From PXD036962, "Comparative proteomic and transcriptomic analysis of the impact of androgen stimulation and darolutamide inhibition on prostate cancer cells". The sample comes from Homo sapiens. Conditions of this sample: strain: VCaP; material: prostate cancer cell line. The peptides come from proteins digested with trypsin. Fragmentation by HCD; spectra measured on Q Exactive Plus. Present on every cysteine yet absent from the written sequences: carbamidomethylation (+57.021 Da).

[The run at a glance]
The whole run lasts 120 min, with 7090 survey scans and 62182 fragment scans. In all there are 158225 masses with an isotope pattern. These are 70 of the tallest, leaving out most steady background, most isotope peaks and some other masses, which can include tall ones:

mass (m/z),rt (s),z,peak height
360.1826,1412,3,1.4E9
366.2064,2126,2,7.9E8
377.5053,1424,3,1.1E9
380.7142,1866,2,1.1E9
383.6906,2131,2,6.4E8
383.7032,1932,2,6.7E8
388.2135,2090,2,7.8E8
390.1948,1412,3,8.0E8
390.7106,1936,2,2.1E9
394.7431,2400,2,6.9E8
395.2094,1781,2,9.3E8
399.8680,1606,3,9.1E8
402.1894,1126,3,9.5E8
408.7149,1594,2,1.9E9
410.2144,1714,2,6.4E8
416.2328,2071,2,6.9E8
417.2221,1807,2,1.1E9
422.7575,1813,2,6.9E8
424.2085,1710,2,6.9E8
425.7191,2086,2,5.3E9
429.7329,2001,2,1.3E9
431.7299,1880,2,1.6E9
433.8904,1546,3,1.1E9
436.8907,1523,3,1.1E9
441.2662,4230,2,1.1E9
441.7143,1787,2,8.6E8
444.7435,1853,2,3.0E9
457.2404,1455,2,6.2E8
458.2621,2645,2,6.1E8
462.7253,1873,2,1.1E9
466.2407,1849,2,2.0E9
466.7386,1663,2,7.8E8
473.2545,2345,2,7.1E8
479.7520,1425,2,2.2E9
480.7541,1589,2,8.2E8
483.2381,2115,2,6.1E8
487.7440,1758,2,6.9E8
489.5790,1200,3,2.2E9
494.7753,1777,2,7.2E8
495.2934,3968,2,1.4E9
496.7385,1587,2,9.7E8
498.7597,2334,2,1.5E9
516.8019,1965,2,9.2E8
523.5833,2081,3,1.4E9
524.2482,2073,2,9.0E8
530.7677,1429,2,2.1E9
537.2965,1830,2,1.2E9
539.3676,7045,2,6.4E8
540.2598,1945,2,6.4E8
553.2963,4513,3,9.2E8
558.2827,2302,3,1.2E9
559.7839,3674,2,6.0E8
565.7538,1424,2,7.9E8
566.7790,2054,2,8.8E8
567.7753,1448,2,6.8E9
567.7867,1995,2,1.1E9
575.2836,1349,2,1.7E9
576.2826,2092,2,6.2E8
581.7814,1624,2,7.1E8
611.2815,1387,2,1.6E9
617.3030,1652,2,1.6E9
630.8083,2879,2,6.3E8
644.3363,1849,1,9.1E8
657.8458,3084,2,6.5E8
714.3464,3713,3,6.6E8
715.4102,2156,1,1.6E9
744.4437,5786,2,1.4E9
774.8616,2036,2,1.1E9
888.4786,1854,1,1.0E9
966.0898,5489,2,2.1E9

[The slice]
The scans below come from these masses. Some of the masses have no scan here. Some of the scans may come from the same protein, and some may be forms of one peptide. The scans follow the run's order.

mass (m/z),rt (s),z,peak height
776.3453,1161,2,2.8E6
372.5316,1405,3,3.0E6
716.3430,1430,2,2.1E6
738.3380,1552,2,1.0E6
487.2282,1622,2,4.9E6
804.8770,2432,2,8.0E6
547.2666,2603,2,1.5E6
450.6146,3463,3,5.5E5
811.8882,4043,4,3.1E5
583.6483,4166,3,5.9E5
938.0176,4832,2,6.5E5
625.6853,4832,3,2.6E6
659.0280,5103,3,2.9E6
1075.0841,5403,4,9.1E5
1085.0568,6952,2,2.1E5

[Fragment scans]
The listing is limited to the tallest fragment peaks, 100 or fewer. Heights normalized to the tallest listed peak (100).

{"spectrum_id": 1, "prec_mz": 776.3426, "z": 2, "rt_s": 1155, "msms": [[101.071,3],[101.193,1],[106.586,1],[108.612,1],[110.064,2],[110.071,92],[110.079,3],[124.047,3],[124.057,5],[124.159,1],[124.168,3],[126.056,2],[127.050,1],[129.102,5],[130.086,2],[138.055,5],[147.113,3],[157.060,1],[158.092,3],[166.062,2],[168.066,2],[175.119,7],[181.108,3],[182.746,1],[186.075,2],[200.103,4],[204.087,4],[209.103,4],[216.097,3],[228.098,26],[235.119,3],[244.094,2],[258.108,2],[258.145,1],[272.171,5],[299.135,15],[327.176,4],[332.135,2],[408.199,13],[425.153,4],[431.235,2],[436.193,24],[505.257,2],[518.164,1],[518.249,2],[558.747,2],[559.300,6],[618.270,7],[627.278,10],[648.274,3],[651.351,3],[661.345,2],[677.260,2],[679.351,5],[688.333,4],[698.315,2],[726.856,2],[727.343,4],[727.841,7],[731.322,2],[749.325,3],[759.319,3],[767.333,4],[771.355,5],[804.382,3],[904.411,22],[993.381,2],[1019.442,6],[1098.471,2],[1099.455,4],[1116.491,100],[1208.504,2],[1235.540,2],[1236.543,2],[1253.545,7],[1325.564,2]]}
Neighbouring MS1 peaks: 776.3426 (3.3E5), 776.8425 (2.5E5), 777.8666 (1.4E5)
Leading candidate: (fo)-GAAAHPDSEEQQQR (prob. 0.85)
From: Talin-1 (TLN1, Q9Y490)
Annotated peaks:
101.071	imm. Q
110.071	imm. H
157.060	b2
158.092	y1-NH3
175.119	y1
181.108	int AH-CO
200.103	a3
209.103	int AH
228.098	b3
235.119	int HP
258.108	int EQ
299.135	b4
408.199	a5
431.235	y3
436.193	b5
558.747	y9 2+
618.270	y10-H2O 2+
627.278	y10 2+
648.274	b7
688.333	y5
698.315	y12 2+
767.333	precursor-H2O 2+
904.411	y7
993.381	b10
1019.442	y8
1098.471	y9-H2O
1099.455	y9-NH3
1116.491	y9
1235.540	y10-H2O
1236.543	y10-H2O 13C
1253.545	y10

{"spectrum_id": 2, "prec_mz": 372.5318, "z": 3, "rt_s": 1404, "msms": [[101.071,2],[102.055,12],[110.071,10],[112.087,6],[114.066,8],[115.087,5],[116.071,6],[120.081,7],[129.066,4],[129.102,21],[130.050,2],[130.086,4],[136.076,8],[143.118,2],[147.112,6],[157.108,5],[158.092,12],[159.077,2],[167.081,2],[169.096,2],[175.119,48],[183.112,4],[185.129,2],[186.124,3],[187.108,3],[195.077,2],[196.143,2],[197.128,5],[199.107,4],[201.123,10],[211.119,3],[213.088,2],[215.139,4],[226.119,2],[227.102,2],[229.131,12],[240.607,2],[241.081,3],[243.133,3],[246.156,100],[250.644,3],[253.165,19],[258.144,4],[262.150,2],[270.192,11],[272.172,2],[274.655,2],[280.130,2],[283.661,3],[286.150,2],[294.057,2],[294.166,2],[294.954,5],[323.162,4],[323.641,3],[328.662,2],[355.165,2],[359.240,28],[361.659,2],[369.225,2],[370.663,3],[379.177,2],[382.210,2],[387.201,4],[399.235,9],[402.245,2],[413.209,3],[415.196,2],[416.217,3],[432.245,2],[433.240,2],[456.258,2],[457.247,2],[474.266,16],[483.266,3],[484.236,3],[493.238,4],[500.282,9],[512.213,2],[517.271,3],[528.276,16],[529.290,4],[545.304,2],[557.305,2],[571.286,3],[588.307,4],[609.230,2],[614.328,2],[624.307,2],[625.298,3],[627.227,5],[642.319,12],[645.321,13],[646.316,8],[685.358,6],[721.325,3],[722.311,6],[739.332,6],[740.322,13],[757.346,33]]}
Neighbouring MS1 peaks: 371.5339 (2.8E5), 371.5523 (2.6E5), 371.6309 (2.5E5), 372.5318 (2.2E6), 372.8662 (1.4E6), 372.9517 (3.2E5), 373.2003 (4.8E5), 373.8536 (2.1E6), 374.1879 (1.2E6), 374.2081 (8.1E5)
Leading candidate: LREENDIAR (prob. 0.99)
From: Centrosomal protein of 55 kDa (CEP55, Q53EZ4)
Annotated peaks:
102.055	imm. E
112.087	imm. R-NH3
157.108	y1-H2O
158.092	y1-NH3
175.119	y1
185.129	int IA
229.131	y2-NH3
246.156	y2
253.165	b2-NH3
270.192	b2
286.150	int RE
359.240	y3
370.663	b6-NH3 2+
379.177	b6 2+
382.210	b3-NH3
399.235	b3
415.196	int REE
456.258	y4-H2O
474.266	y4
493.238	y8-NH3 2+
500.282	a4
528.276	b4
571.286	y5-NH3
588.307	y5
614.328	a5
624.307	b5-H2O
625.298	b5-NH3
642.319	b5
739.332	b6-H2O
740.322	b6-NH3
757.346	b6

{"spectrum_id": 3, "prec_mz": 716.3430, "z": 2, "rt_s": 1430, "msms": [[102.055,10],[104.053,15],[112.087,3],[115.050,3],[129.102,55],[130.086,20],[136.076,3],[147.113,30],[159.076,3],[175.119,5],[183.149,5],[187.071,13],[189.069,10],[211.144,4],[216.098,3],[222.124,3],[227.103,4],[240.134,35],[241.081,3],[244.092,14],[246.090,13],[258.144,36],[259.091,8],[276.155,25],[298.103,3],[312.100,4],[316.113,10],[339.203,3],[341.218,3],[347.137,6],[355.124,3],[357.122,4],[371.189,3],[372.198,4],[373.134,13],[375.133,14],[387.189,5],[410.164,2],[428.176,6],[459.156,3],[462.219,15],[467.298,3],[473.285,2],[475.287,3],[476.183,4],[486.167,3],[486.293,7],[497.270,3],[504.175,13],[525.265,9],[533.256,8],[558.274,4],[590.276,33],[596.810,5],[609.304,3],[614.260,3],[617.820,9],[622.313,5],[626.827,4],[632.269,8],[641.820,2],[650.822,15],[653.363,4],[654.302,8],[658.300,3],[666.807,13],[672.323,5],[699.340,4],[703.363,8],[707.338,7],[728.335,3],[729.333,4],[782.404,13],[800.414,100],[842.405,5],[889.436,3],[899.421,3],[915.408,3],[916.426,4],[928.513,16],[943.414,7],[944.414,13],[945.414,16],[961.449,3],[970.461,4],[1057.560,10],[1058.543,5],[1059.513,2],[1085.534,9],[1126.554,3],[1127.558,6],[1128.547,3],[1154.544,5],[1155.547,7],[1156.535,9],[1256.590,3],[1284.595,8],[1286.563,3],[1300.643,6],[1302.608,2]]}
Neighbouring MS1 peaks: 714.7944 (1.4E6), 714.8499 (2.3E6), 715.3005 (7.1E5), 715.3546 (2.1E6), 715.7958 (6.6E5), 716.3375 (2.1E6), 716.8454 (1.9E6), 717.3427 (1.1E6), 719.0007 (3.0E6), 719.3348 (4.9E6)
Leading candidate: MGGEEKPIGAGEEK (prob. 0.99)
From: Threonine--tRNA ligase 1, cytoplasmic (TARS1, P26639)
Annotated peaks:
102.055	imm. E
104.053	imm. M
115.050	int GG
129.102	y1-H2O
130.086	y1-NH3
147.113	y1
159.076	int GE-CO
183.149	int PI-CO
187.071	int GE
189.069	b2
211.144	int PI
241.081	int EE-H2O
244.092	int GGE
246.090	b3
258.144	y2-H2O
259.091	int EE
276.155	y2
298.103	int GEE-H2O
316.113	int GEE
339.203	int PIGA
347.137	a4
357.122	b4-H2O
373.134	int GGEE
375.133	b4
387.189	y3-H2O
462.219	y4
476.183	a5
486.167	b5-H2O
504.175	b5
525.265	int PIGAGE
533.256	y5
590.276	y6
614.260	b6-H2O
622.313	y12 2+
632.269	b6
641.820	y13-H2O 2+
650.822	y13 2+
703.363	y7
707.338	precursor-H2O 2+
782.404	y8-H2O
800.414	y8
842.405	b8
899.421	b9
928.513	y9
970.461	b10
1057.560	y10
1156.535	b12
1300.643	y13

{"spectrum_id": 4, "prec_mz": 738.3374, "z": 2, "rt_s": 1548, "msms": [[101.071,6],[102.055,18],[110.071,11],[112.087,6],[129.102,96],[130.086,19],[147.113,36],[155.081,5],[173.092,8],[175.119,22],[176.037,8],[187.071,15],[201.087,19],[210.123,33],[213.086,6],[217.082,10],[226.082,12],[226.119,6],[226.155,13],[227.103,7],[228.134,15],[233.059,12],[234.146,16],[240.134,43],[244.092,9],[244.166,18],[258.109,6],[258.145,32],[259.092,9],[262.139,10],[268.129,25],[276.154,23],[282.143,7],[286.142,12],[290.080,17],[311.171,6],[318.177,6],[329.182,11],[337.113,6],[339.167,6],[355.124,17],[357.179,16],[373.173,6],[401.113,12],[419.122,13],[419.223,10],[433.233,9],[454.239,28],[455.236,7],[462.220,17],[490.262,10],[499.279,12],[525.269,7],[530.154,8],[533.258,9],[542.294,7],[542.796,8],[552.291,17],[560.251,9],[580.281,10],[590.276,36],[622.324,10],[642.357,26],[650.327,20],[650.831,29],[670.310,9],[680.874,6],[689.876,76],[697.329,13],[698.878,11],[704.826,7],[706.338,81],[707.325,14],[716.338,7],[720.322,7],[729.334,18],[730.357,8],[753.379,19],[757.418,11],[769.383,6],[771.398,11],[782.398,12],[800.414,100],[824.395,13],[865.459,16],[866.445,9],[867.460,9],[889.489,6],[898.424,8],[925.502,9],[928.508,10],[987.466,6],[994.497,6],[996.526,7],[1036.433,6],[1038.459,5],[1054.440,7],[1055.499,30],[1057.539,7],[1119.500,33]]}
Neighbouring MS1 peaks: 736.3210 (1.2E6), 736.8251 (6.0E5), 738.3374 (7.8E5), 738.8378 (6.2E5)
Compared with scan 3, the neutral mass is about 43.99 Da heavier. The peaks in common include scan 3's y1, y2, y4, y5, y6, y8 and y9. Shifted by that mass: scan 3's b2 to 233.059, b3 to 290.080, b4 to 419.122.
Leading candidate: (fo)-M(ox)GGEEKPIGAGEEK (prob. 0.90)
From: Threonine--tRNA ligase 1, cytoplasmic (TARS1, P26639)
Annotated peaks:
102.055	imm. E
129.102	y1-H2O
130.086	y1-NH3
147.113	y1
176.037	b1
226.082	b3-CH4SO
233.059	b2
244.092	int GGE
258.109	int AGE
258.145	y2-H2O
276.154	y2
290.080	b3
355.124	b4-CH4SO
401.113	b4-H2O
419.122	b4
462.220	y4
525.269	int PIGAGE
530.154	b5-H2O
533.258	y5
590.276	y6
706.338	precursor-CH4SO 2+
729.334	precursor-H2O 2+
782.398	y8-H2O
800.414	y8
928.508	y9
1054.440	b11-NH3

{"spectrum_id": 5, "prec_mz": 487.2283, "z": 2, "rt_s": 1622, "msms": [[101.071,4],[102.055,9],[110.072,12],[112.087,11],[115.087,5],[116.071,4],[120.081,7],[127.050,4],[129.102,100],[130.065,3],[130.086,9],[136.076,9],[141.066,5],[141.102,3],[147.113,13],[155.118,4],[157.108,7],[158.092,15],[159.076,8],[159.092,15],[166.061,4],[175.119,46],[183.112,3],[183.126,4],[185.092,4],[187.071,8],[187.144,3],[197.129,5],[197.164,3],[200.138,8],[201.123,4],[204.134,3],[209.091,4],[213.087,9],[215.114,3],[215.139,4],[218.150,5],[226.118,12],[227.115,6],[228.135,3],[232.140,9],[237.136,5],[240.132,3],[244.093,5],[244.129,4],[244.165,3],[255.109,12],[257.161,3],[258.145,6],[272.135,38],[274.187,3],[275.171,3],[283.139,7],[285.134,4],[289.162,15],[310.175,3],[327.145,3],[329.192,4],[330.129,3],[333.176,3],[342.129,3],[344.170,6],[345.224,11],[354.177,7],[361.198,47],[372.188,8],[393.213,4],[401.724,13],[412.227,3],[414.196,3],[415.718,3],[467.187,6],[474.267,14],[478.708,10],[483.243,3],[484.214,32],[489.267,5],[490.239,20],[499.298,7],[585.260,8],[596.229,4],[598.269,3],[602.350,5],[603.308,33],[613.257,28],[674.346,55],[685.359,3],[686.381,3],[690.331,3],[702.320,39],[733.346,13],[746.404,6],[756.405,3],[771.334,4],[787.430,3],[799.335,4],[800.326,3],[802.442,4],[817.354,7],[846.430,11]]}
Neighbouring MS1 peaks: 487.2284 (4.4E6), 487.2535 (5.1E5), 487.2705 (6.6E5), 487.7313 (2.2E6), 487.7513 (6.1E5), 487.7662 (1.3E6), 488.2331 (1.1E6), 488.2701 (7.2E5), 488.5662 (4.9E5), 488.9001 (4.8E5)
Leading candidate: RDPDEWR (prob. 0.99)
From: Vesicle transport protein USE1 (USE1, Q9NZ43)
Annotated peaks:
102.055	imm. E
112.087	imm. R-NH3
157.108	y1-H2O
158.092	y1-NH3
159.092	imm. W
175.119	y1
255.109	b2-NH3
272.135	b2
342.129	int PDE
344.170	y2-NH3
361.198	y2
467.187	b4-NH3
484.214	b4
490.239	y3
585.260	a5
596.229	b5-NH3
613.257	b5
702.320	y5
799.335	b6
800.326	y6-NH3
817.354	y6

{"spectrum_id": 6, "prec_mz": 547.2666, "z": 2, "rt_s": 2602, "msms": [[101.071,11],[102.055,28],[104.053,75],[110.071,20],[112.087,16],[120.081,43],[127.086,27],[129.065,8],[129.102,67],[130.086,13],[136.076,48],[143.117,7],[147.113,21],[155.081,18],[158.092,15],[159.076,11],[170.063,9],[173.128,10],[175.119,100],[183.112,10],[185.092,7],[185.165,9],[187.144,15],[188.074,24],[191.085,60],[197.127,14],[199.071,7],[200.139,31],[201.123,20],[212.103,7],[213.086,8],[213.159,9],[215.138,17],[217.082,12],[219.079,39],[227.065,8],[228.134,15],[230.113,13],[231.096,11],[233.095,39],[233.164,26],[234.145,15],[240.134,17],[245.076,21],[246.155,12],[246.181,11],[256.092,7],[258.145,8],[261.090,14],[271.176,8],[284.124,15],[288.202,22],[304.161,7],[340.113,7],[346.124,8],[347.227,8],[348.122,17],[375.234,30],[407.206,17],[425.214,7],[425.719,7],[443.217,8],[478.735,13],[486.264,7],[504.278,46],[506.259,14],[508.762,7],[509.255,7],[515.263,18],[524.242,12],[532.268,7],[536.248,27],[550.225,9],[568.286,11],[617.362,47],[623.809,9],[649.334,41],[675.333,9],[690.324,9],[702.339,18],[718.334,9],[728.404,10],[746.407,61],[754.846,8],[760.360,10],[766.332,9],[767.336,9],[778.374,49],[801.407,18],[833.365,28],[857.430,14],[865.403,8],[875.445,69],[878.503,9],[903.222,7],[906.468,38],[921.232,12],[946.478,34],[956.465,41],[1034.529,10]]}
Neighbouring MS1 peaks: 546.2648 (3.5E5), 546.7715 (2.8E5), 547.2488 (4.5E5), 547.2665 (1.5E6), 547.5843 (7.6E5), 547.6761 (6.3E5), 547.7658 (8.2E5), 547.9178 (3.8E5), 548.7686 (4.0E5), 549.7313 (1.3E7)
Leading candidate: M(ox)AEELESLR (prob. 0.99)
From: Serine/threonine-protein kinase MRCK gamma (CDC42BPG, Q6DT37)
Annotated peaks:
102.055	imm. E
104.053	imm. M
112.087	imm. R-NH3
155.081	b2-CH4SO
158.092	y1-NH3
175.119	y1
191.085	a2
219.079	b2
271.176	y2-NH3
284.124	b3-CH4SO
288.202	y2
348.122	b3
375.234	y3
486.264	y4-H2O
504.278	y4
515.263	precursor-CH4SO 2+
617.362	y5
746.407	y6
857.430	y7-H2O
875.445	y7
946.478	y8
Likely co-fragmented peptide: MEDETQKELETMR (3+, m/z 547.25): b2 261.090, y3 407.206, y4 536.248, y5 649.334, y6 778.374, y7 906.468, y8 1034.529

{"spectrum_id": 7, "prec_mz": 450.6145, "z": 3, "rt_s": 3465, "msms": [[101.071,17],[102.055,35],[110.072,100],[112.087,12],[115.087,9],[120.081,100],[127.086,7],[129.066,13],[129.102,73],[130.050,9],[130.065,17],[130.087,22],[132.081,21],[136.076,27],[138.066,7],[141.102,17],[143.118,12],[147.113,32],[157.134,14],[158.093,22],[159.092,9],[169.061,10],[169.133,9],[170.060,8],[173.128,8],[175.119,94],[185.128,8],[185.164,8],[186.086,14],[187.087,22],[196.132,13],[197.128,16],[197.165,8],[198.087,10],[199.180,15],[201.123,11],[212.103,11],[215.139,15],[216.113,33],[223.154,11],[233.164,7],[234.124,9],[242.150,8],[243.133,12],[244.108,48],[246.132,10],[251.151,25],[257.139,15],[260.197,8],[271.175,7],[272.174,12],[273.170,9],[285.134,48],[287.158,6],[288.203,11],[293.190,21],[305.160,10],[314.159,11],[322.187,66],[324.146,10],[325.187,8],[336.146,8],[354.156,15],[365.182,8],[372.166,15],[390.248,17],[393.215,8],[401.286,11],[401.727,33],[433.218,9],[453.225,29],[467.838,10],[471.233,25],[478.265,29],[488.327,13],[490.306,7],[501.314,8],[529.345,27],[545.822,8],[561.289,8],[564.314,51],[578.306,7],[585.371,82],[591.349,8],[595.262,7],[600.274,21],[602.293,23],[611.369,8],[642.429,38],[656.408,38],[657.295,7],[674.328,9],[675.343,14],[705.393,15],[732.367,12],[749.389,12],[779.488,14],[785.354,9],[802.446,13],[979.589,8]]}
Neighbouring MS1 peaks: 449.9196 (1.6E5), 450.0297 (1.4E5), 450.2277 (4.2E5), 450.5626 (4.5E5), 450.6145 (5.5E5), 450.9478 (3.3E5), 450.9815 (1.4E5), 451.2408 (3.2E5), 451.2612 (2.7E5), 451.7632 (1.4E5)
Leading candidate: KLESLHLQLIR (prob. 0.99)
From: BEN domain-containing protein 3 (BEND3, Q5T5X7)
Annotated peaks:
101.071	imm. Q
102.055	imm. E
110.072	imm. H
112.087	imm. R-NH3
158.093	y1-NH3
175.119	y1
271.175	y2-NH3
288.203	y2
390.248	y6 2+
401.286	y3
490.306	y8 2+
529.345	y4
545.822	y9-H2O 2+
611.369	y10 2+
642.429	y5
779.488	y6

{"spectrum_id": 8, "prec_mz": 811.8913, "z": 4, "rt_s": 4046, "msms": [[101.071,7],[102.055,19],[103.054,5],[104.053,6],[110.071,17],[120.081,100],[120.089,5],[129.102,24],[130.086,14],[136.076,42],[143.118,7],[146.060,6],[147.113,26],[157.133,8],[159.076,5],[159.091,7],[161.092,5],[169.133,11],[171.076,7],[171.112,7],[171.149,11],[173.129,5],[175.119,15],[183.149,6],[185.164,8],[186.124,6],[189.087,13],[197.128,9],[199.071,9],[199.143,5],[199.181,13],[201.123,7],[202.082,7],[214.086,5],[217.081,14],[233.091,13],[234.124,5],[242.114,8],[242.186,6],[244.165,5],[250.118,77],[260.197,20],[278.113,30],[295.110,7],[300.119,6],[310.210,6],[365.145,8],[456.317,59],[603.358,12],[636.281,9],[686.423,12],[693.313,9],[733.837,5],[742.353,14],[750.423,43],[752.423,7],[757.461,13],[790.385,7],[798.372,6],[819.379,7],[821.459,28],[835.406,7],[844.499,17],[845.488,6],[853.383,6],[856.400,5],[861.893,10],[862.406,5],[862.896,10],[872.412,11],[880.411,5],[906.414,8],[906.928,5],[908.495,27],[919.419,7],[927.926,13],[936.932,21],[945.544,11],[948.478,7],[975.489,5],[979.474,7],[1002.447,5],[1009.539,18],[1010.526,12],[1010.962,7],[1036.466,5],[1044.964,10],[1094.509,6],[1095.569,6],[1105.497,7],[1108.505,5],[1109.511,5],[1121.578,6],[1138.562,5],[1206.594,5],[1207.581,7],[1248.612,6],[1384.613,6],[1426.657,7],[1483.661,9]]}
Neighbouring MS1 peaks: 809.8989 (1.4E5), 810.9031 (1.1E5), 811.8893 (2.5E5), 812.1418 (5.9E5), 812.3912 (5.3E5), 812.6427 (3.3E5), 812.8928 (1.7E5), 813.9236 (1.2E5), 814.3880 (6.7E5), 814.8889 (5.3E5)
Leading candidate: NYSEGLTMHTHIVSTSNFSETSAFM(ox)PVLK (prob. 0.99)
From: Protein transport protein Sec31A (SEC31A, O94979)
Annotated peaks:
102.055	imm. E
104.053	imm. M
110.071	imm. H
120.081	imm. F
129.102	y1-H2O
130.086	y1-NH3
136.076	imm. Y
143.118	int GL-CO
147.113	y1
159.076	int SA
161.092	int ST-CO
169.133	int PV-CO
171.076	int ST-H2O
171.112	int GL
189.087	int ST
197.128	int PV
199.071	int SE-H2O
202.082	int SN
217.081	int SE
242.186	y2-H2O
250.118	a2
260.197	y2
278.113	b2
295.110	int FM(ox)
310.210	int PVL
365.145	b3
456.317	y4
603.358	y5
636.281	b11 2+
686.423	y6-CH4SO
733.837	b13-NH3 2+
742.353	b13 2+
750.423	y6
757.461	y7-CH4SO
821.459	y7
872.412	y16-H2O 2+
908.495	y8
927.926	b17-H2O 2+
936.932	b17 2+
945.544	y9-CH4SO
1009.539	y9

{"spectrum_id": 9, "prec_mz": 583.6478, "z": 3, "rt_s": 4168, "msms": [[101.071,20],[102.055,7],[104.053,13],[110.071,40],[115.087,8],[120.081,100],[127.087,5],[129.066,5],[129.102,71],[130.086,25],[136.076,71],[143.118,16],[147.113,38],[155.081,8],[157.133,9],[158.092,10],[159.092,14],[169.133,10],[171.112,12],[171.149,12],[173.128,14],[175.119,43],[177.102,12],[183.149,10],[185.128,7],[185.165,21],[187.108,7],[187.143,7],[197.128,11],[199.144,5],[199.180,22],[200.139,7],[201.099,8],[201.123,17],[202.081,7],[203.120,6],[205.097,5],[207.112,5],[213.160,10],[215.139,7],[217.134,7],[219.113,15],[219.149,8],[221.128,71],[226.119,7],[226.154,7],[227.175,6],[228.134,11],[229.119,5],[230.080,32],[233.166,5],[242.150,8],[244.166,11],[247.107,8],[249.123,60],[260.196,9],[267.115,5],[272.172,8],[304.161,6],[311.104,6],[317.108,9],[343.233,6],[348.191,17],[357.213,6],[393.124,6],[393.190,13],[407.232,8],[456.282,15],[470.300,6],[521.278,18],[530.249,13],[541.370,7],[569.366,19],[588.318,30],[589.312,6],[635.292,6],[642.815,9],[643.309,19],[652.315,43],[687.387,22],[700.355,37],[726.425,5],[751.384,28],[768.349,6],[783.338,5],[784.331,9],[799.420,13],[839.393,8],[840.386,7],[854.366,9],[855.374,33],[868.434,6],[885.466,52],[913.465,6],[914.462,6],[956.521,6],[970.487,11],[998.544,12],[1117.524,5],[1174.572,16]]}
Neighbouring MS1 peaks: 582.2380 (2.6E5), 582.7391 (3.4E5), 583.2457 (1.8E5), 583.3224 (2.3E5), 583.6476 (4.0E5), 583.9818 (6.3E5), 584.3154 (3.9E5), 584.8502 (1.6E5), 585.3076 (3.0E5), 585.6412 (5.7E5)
Leading candidate: KLDVLSNDLVMNM(ox)LK (prob. 0.99)
From: Fructose-1,6-bisphosphatase 1 (FBP1, P09467)
Annotated peaks:
104.053	imm. M
129.102	y1-H2O
130.086	y1-NH3
147.113	y1
260.196	y2
343.233	y3-CH4SO
357.213	b3
407.232	y3
456.282	b4
521.278	y4
541.370	a5
569.366	b5
588.318	y5-CH4SO
635.292	y5-NH3
652.315	y5
687.387	y6-CH4SO
751.384	y6
868.434	b8-NH3
885.466	b8
998.544	b9

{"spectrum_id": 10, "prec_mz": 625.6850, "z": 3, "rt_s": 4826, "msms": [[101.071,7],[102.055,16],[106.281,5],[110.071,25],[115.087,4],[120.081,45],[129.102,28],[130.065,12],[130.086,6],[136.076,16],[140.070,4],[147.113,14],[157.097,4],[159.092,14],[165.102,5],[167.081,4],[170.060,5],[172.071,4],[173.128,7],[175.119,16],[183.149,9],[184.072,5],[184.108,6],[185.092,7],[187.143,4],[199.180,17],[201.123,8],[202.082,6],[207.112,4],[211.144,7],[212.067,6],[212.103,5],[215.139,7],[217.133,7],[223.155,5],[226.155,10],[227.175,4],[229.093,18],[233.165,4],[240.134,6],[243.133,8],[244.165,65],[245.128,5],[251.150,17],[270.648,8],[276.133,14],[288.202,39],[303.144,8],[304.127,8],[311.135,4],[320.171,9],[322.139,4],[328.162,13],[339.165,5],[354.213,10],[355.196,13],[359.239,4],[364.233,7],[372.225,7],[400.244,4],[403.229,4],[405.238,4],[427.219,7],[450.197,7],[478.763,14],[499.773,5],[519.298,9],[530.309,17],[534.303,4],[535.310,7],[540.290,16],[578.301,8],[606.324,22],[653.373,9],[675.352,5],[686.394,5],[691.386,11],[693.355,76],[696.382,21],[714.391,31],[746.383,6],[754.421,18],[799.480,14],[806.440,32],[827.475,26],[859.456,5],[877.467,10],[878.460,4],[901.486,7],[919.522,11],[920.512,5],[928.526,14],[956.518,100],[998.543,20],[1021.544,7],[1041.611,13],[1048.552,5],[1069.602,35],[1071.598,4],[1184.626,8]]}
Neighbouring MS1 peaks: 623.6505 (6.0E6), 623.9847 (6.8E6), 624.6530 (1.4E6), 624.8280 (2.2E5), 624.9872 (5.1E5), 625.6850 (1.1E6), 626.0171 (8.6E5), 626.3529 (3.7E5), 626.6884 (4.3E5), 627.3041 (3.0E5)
Leading candidate: YRPLPSLELISSFQPK (prob. 0.99)
From: Elongin-A (ELOA, Q14241)
Annotated peaks:
101.071	imm. Q
102.055	imm. E
120.081	imm. F
129.102	y1-H2O
130.086	y1-NH3
136.076	imm. Y
147.113	y1
157.097	int PS-CO
167.081	int PS-H2O
173.128	int SL-CO
183.149	int PL-CO
185.092	int PS
199.180	int LI-CO
201.123	int SL
211.144	int PL
215.139	int LE-CO
226.155	y2-H2O
227.175	int LI
243.133	int LE
244.165	y2
276.133	int FQ
303.144	b2-NH3
304.127	int SSF-H2O
320.171	b2
322.139	int SSF
354.213	y3-H2O
355.196	y3-NH3
372.225	y3
405.238	b7-H2O 2+
427.219	int PSLE
450.197	int SSFQ
478.763	b8 2+
519.298	y14 3+
530.309	b4
535.310	b9 2+
606.324	y5
675.352	y6-H2O
686.394	a6
693.355	y6
696.382	b6-H2O
714.391	b6
799.480	a7
806.440	y7
827.475	b7
919.522	y8
928.526	a8
956.518	b8
1041.611	a9
1069.602	b9

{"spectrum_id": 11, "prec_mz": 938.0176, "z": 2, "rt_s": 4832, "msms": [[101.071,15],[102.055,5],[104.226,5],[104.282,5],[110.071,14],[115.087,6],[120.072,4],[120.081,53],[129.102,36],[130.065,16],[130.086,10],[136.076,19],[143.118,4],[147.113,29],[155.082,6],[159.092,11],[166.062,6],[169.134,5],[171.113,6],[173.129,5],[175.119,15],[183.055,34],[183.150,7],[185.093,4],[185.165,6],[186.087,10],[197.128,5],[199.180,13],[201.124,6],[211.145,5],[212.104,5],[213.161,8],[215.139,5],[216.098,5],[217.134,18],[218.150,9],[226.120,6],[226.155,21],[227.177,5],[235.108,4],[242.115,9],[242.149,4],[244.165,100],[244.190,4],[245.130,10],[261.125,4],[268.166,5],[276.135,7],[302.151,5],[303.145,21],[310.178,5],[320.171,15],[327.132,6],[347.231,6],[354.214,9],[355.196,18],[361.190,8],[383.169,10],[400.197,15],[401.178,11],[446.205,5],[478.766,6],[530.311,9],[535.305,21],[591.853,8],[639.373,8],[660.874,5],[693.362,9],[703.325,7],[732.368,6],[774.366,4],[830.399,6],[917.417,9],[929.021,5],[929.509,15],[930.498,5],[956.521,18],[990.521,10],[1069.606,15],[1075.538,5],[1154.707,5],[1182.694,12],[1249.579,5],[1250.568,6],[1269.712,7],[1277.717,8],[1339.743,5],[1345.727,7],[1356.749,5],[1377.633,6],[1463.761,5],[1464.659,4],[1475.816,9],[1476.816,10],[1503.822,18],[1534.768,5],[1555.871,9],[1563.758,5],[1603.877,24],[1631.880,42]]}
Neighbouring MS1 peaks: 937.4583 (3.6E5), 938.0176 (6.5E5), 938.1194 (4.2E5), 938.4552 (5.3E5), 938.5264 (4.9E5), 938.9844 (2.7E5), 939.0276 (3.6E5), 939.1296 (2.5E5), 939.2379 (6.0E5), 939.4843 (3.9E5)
The same neutral mass as scan 10, at another charge and at about the same time. The peaks in common include scan 10's b4, b8, b8 2+, b9, b9 2+, y1, y2 and y6.
Leading candidate: YRPLPSLELISSFQPK (prob. 0.99)
From: Elongin-A (ELOA, Q14241)
Annotated peaks:
101.071	imm. Q
102.055	imm. E
120.081	imm. F
129.102	y1-H2O
130.086	y1-NH3
136.076	imm. Y
147.113	y1
173.129	int SL-CO
183.150	int PL-CO
185.093	int PS
199.180	int LI-CO
201.124	int SL
211.145	int PL
226.120	int QP
226.155	y2-H2O
227.177	int LI
235.108	int SF
244.165	y2
276.135	int FQ
303.145	b2-NH3
320.171	b2
354.214	y3-H2O
355.196	y3-NH3
400.197	b3-NH3
478.766	b8 2+
530.311	b4
535.305	b9 2+
591.853	b10 2+
693.362	y6
929.021	precursor-H2O 2+
929.509	precursor-NH3 2+
956.521	b8
1069.606	b9
1182.694	b10
1269.712	b11
1345.727	y12
1356.749	b12
1503.822	b13
1555.871	y14
1603.877	a14
1631.880	b14

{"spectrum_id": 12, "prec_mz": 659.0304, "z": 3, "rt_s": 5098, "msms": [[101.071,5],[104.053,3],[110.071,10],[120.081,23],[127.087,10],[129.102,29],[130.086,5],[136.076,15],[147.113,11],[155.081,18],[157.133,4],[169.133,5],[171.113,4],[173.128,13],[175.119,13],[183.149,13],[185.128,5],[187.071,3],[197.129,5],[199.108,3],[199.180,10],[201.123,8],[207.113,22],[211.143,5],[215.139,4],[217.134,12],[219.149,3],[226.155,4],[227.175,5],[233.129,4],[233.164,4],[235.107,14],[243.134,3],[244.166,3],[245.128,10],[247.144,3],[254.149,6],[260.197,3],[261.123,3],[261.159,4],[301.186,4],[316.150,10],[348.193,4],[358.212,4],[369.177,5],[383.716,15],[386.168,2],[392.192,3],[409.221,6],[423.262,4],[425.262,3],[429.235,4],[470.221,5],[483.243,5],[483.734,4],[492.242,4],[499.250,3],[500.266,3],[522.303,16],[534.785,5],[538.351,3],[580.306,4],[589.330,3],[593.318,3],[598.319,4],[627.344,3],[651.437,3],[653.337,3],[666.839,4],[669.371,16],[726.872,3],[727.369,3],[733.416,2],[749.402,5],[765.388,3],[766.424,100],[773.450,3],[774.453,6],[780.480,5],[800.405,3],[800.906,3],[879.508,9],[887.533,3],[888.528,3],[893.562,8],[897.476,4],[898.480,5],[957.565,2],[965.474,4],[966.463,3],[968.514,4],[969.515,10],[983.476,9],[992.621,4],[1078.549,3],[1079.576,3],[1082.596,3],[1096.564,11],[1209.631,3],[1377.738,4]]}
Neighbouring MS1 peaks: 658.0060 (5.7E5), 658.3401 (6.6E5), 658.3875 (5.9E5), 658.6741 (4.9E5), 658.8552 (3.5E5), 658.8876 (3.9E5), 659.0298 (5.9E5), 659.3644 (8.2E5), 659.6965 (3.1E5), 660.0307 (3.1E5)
Leading candidate: GPVDTKPSNSLIPFLSFR (prob. 0.99)
From: Serine/threonine-protein kinase MRCK gamma (CDC42BPG, Q6DT37)
Annotated peaks:
120.081	imm. F
127.087	a2
155.081	b2
169.133	int PV-CO
173.128	int SL-CO
175.119	y1
183.149	int IP-CO
197.129	int PV
199.180	int LI-CO
201.123	int SL
207.113	int SF-CO
211.143	int IP
217.134	int PF-CO
226.155	a3
227.175	int LI
233.164	int FL-CO
235.107	int SF
245.128	int PF
254.149	b3
261.159	int FL
316.150	int VDT
348.193	b7 2+
358.212	int IPF
369.177	b4
383.716	y6 2+
386.168	int PSNS
392.192	y3-NH3
409.221	y3
470.221	b5
483.734	b10-NH3 2+
492.242	b10 2+
499.250	int PSNSL
522.303	y4
580.306	b6-H2O
598.319	b6
669.371	y5
749.402	y6-NH3
766.424	y6
879.508	y7
965.474	b10-H2O
983.476	b10
1078.549	b11-H2O
1096.564	b11

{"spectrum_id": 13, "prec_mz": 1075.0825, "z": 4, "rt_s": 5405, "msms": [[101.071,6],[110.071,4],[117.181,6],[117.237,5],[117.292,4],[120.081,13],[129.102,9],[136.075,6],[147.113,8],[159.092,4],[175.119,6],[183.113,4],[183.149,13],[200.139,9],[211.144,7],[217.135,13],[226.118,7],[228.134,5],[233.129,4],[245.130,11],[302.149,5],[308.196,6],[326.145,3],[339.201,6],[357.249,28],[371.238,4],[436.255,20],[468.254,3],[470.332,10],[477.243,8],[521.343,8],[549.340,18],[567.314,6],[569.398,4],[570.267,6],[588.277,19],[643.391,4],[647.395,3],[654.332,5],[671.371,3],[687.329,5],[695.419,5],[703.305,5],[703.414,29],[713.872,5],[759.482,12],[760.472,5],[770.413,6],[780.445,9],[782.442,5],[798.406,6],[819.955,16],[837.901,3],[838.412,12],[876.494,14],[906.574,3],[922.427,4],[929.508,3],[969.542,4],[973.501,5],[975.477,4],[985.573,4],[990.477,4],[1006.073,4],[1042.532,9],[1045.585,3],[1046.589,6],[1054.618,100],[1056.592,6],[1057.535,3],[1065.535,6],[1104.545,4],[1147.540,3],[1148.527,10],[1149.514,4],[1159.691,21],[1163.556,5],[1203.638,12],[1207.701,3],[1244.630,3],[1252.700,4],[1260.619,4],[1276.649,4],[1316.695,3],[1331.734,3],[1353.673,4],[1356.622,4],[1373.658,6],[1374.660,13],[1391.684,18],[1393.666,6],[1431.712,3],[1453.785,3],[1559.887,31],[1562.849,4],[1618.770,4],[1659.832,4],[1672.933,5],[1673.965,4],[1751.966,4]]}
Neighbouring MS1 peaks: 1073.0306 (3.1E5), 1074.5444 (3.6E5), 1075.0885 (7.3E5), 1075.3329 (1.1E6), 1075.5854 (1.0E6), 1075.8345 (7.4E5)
Leading candidate: QVDKLSSSFGNLDPFGTGQPLPPLQIPQQTAQHSIVLPLK selected as M+1 (prob. 0.70); else QVDKLSSSFGNLDPFGTGQ(deam)PLPPLQIPQQTAQHSIVLPLK (prob. 0.20)
The 1 Da shift has two readings: isotope or deamidation.
From: Protein transport protein Sec31A (SEC31A, O94979)
Annotated peaks under the best match:
101.071	a1
110.071	imm. H
120.081	imm. F
129.102	y1-H2O
147.113	y1
183.149	int PL-CO
200.139	a2
211.144	int PL
217.135	int PF-CO
226.118	int QP
228.134	b2
245.130	int PF
302.149	int PFG
308.196	int PLP
339.201	int QPL
357.249	y3
436.255	int QPLP
470.332	y4
549.340	int PPLQI
567.314	b5-NH3
569.398	y5
588.277	int PFGTGQ
671.371	b6
687.329	b13-H2O 2+
703.414	y19 3+
780.445	y14 2+
837.901	b16-H2O 2+
838.412	b16-NH3 2+
906.574	y8
975.477	b9-NH3
1006.073	y18 2+
1054.618	y19 2+
1159.691	y21 2+
1163.556	b11
1276.649	b12
1373.658	b13-H2O
1374.660	b13-NH3
1391.684	b13
1559.887	y14
1618.770	b15-NH3

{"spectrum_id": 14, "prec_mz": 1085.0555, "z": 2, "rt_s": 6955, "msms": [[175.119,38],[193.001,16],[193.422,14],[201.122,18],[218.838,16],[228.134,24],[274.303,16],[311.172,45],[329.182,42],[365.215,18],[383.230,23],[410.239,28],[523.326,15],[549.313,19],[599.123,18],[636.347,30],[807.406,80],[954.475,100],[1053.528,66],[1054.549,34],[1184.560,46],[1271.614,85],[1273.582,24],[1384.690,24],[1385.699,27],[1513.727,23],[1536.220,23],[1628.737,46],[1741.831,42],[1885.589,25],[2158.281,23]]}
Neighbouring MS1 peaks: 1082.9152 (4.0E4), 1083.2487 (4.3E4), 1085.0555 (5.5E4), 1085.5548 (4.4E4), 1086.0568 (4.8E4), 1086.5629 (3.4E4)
Leading candidate: LNTVLDELSMVFGNSFQVR (prob. 0.99)
From: Protein unc-13 homolog B (UNC13B, O14795)
Annotated peaks:
175.119	y1
201.122	int TV
228.134	b2
311.172	b3-H2O
329.182	b3
410.239	b4-H2O
523.326	b5-H2O
549.313	y4
636.347	y5
807.406	y7
954.475	y8
1053.528	y9
1271.614	y11
1384.690	y12
1385.699	y12 13C
1513.727	y13
1741.831	y15

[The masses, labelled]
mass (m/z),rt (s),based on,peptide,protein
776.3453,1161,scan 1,(fo)-GAAAHPDSEEQQQR,TLN1
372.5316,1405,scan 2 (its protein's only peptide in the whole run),LREENDIAR,CEP55 (rests on one peptide)
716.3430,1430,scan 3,MGGEEKPIGAGEEK,TARS1
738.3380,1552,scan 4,(fo)-M(ox)GGEEKPIGAGEEK,TARS1
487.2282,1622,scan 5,RDPDEWR,USE1
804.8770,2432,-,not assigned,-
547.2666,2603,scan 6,M(ox)AEELESLR,CDC42BPG
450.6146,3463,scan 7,KLESLHLQLIR,BEND3
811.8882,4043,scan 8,NYSEGLTMHTHIVSTSNFSETSAFM(ox)PVLK,SEC31A
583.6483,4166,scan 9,KLDVLSNDLVMNM(ox)LK,FBP1
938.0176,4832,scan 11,YRPLPSLELISSFQPK,ELOA
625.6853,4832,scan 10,YRPLPSLELISSFQPK,ELOA
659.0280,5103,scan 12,GPVDTKPSNSLIPFLSFR,CDC42BPG
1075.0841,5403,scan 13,QVDKLSSSFGNLDPFGTGQPLPPLQIPQQTAQHSIVLPLK selected as M+1 (uncertain),SEC31A
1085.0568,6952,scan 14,LNTVLDELSMVFGNSFQVR,UNC13B

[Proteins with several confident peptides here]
- Scans 6 and 12: 2 peptides of Serine/threonine-protein kinase MRCK gamma (CDC42BPG, Q6DT37). These scans cover residues 705-713 and 802-819 of its 1551 residues.
- Scans 8 and 13: 2 peptides of Protein transport protein Sec31A (SEC31A, O94979). These scans cover residues 345-384 and 1181-1209 of its 1220 residues.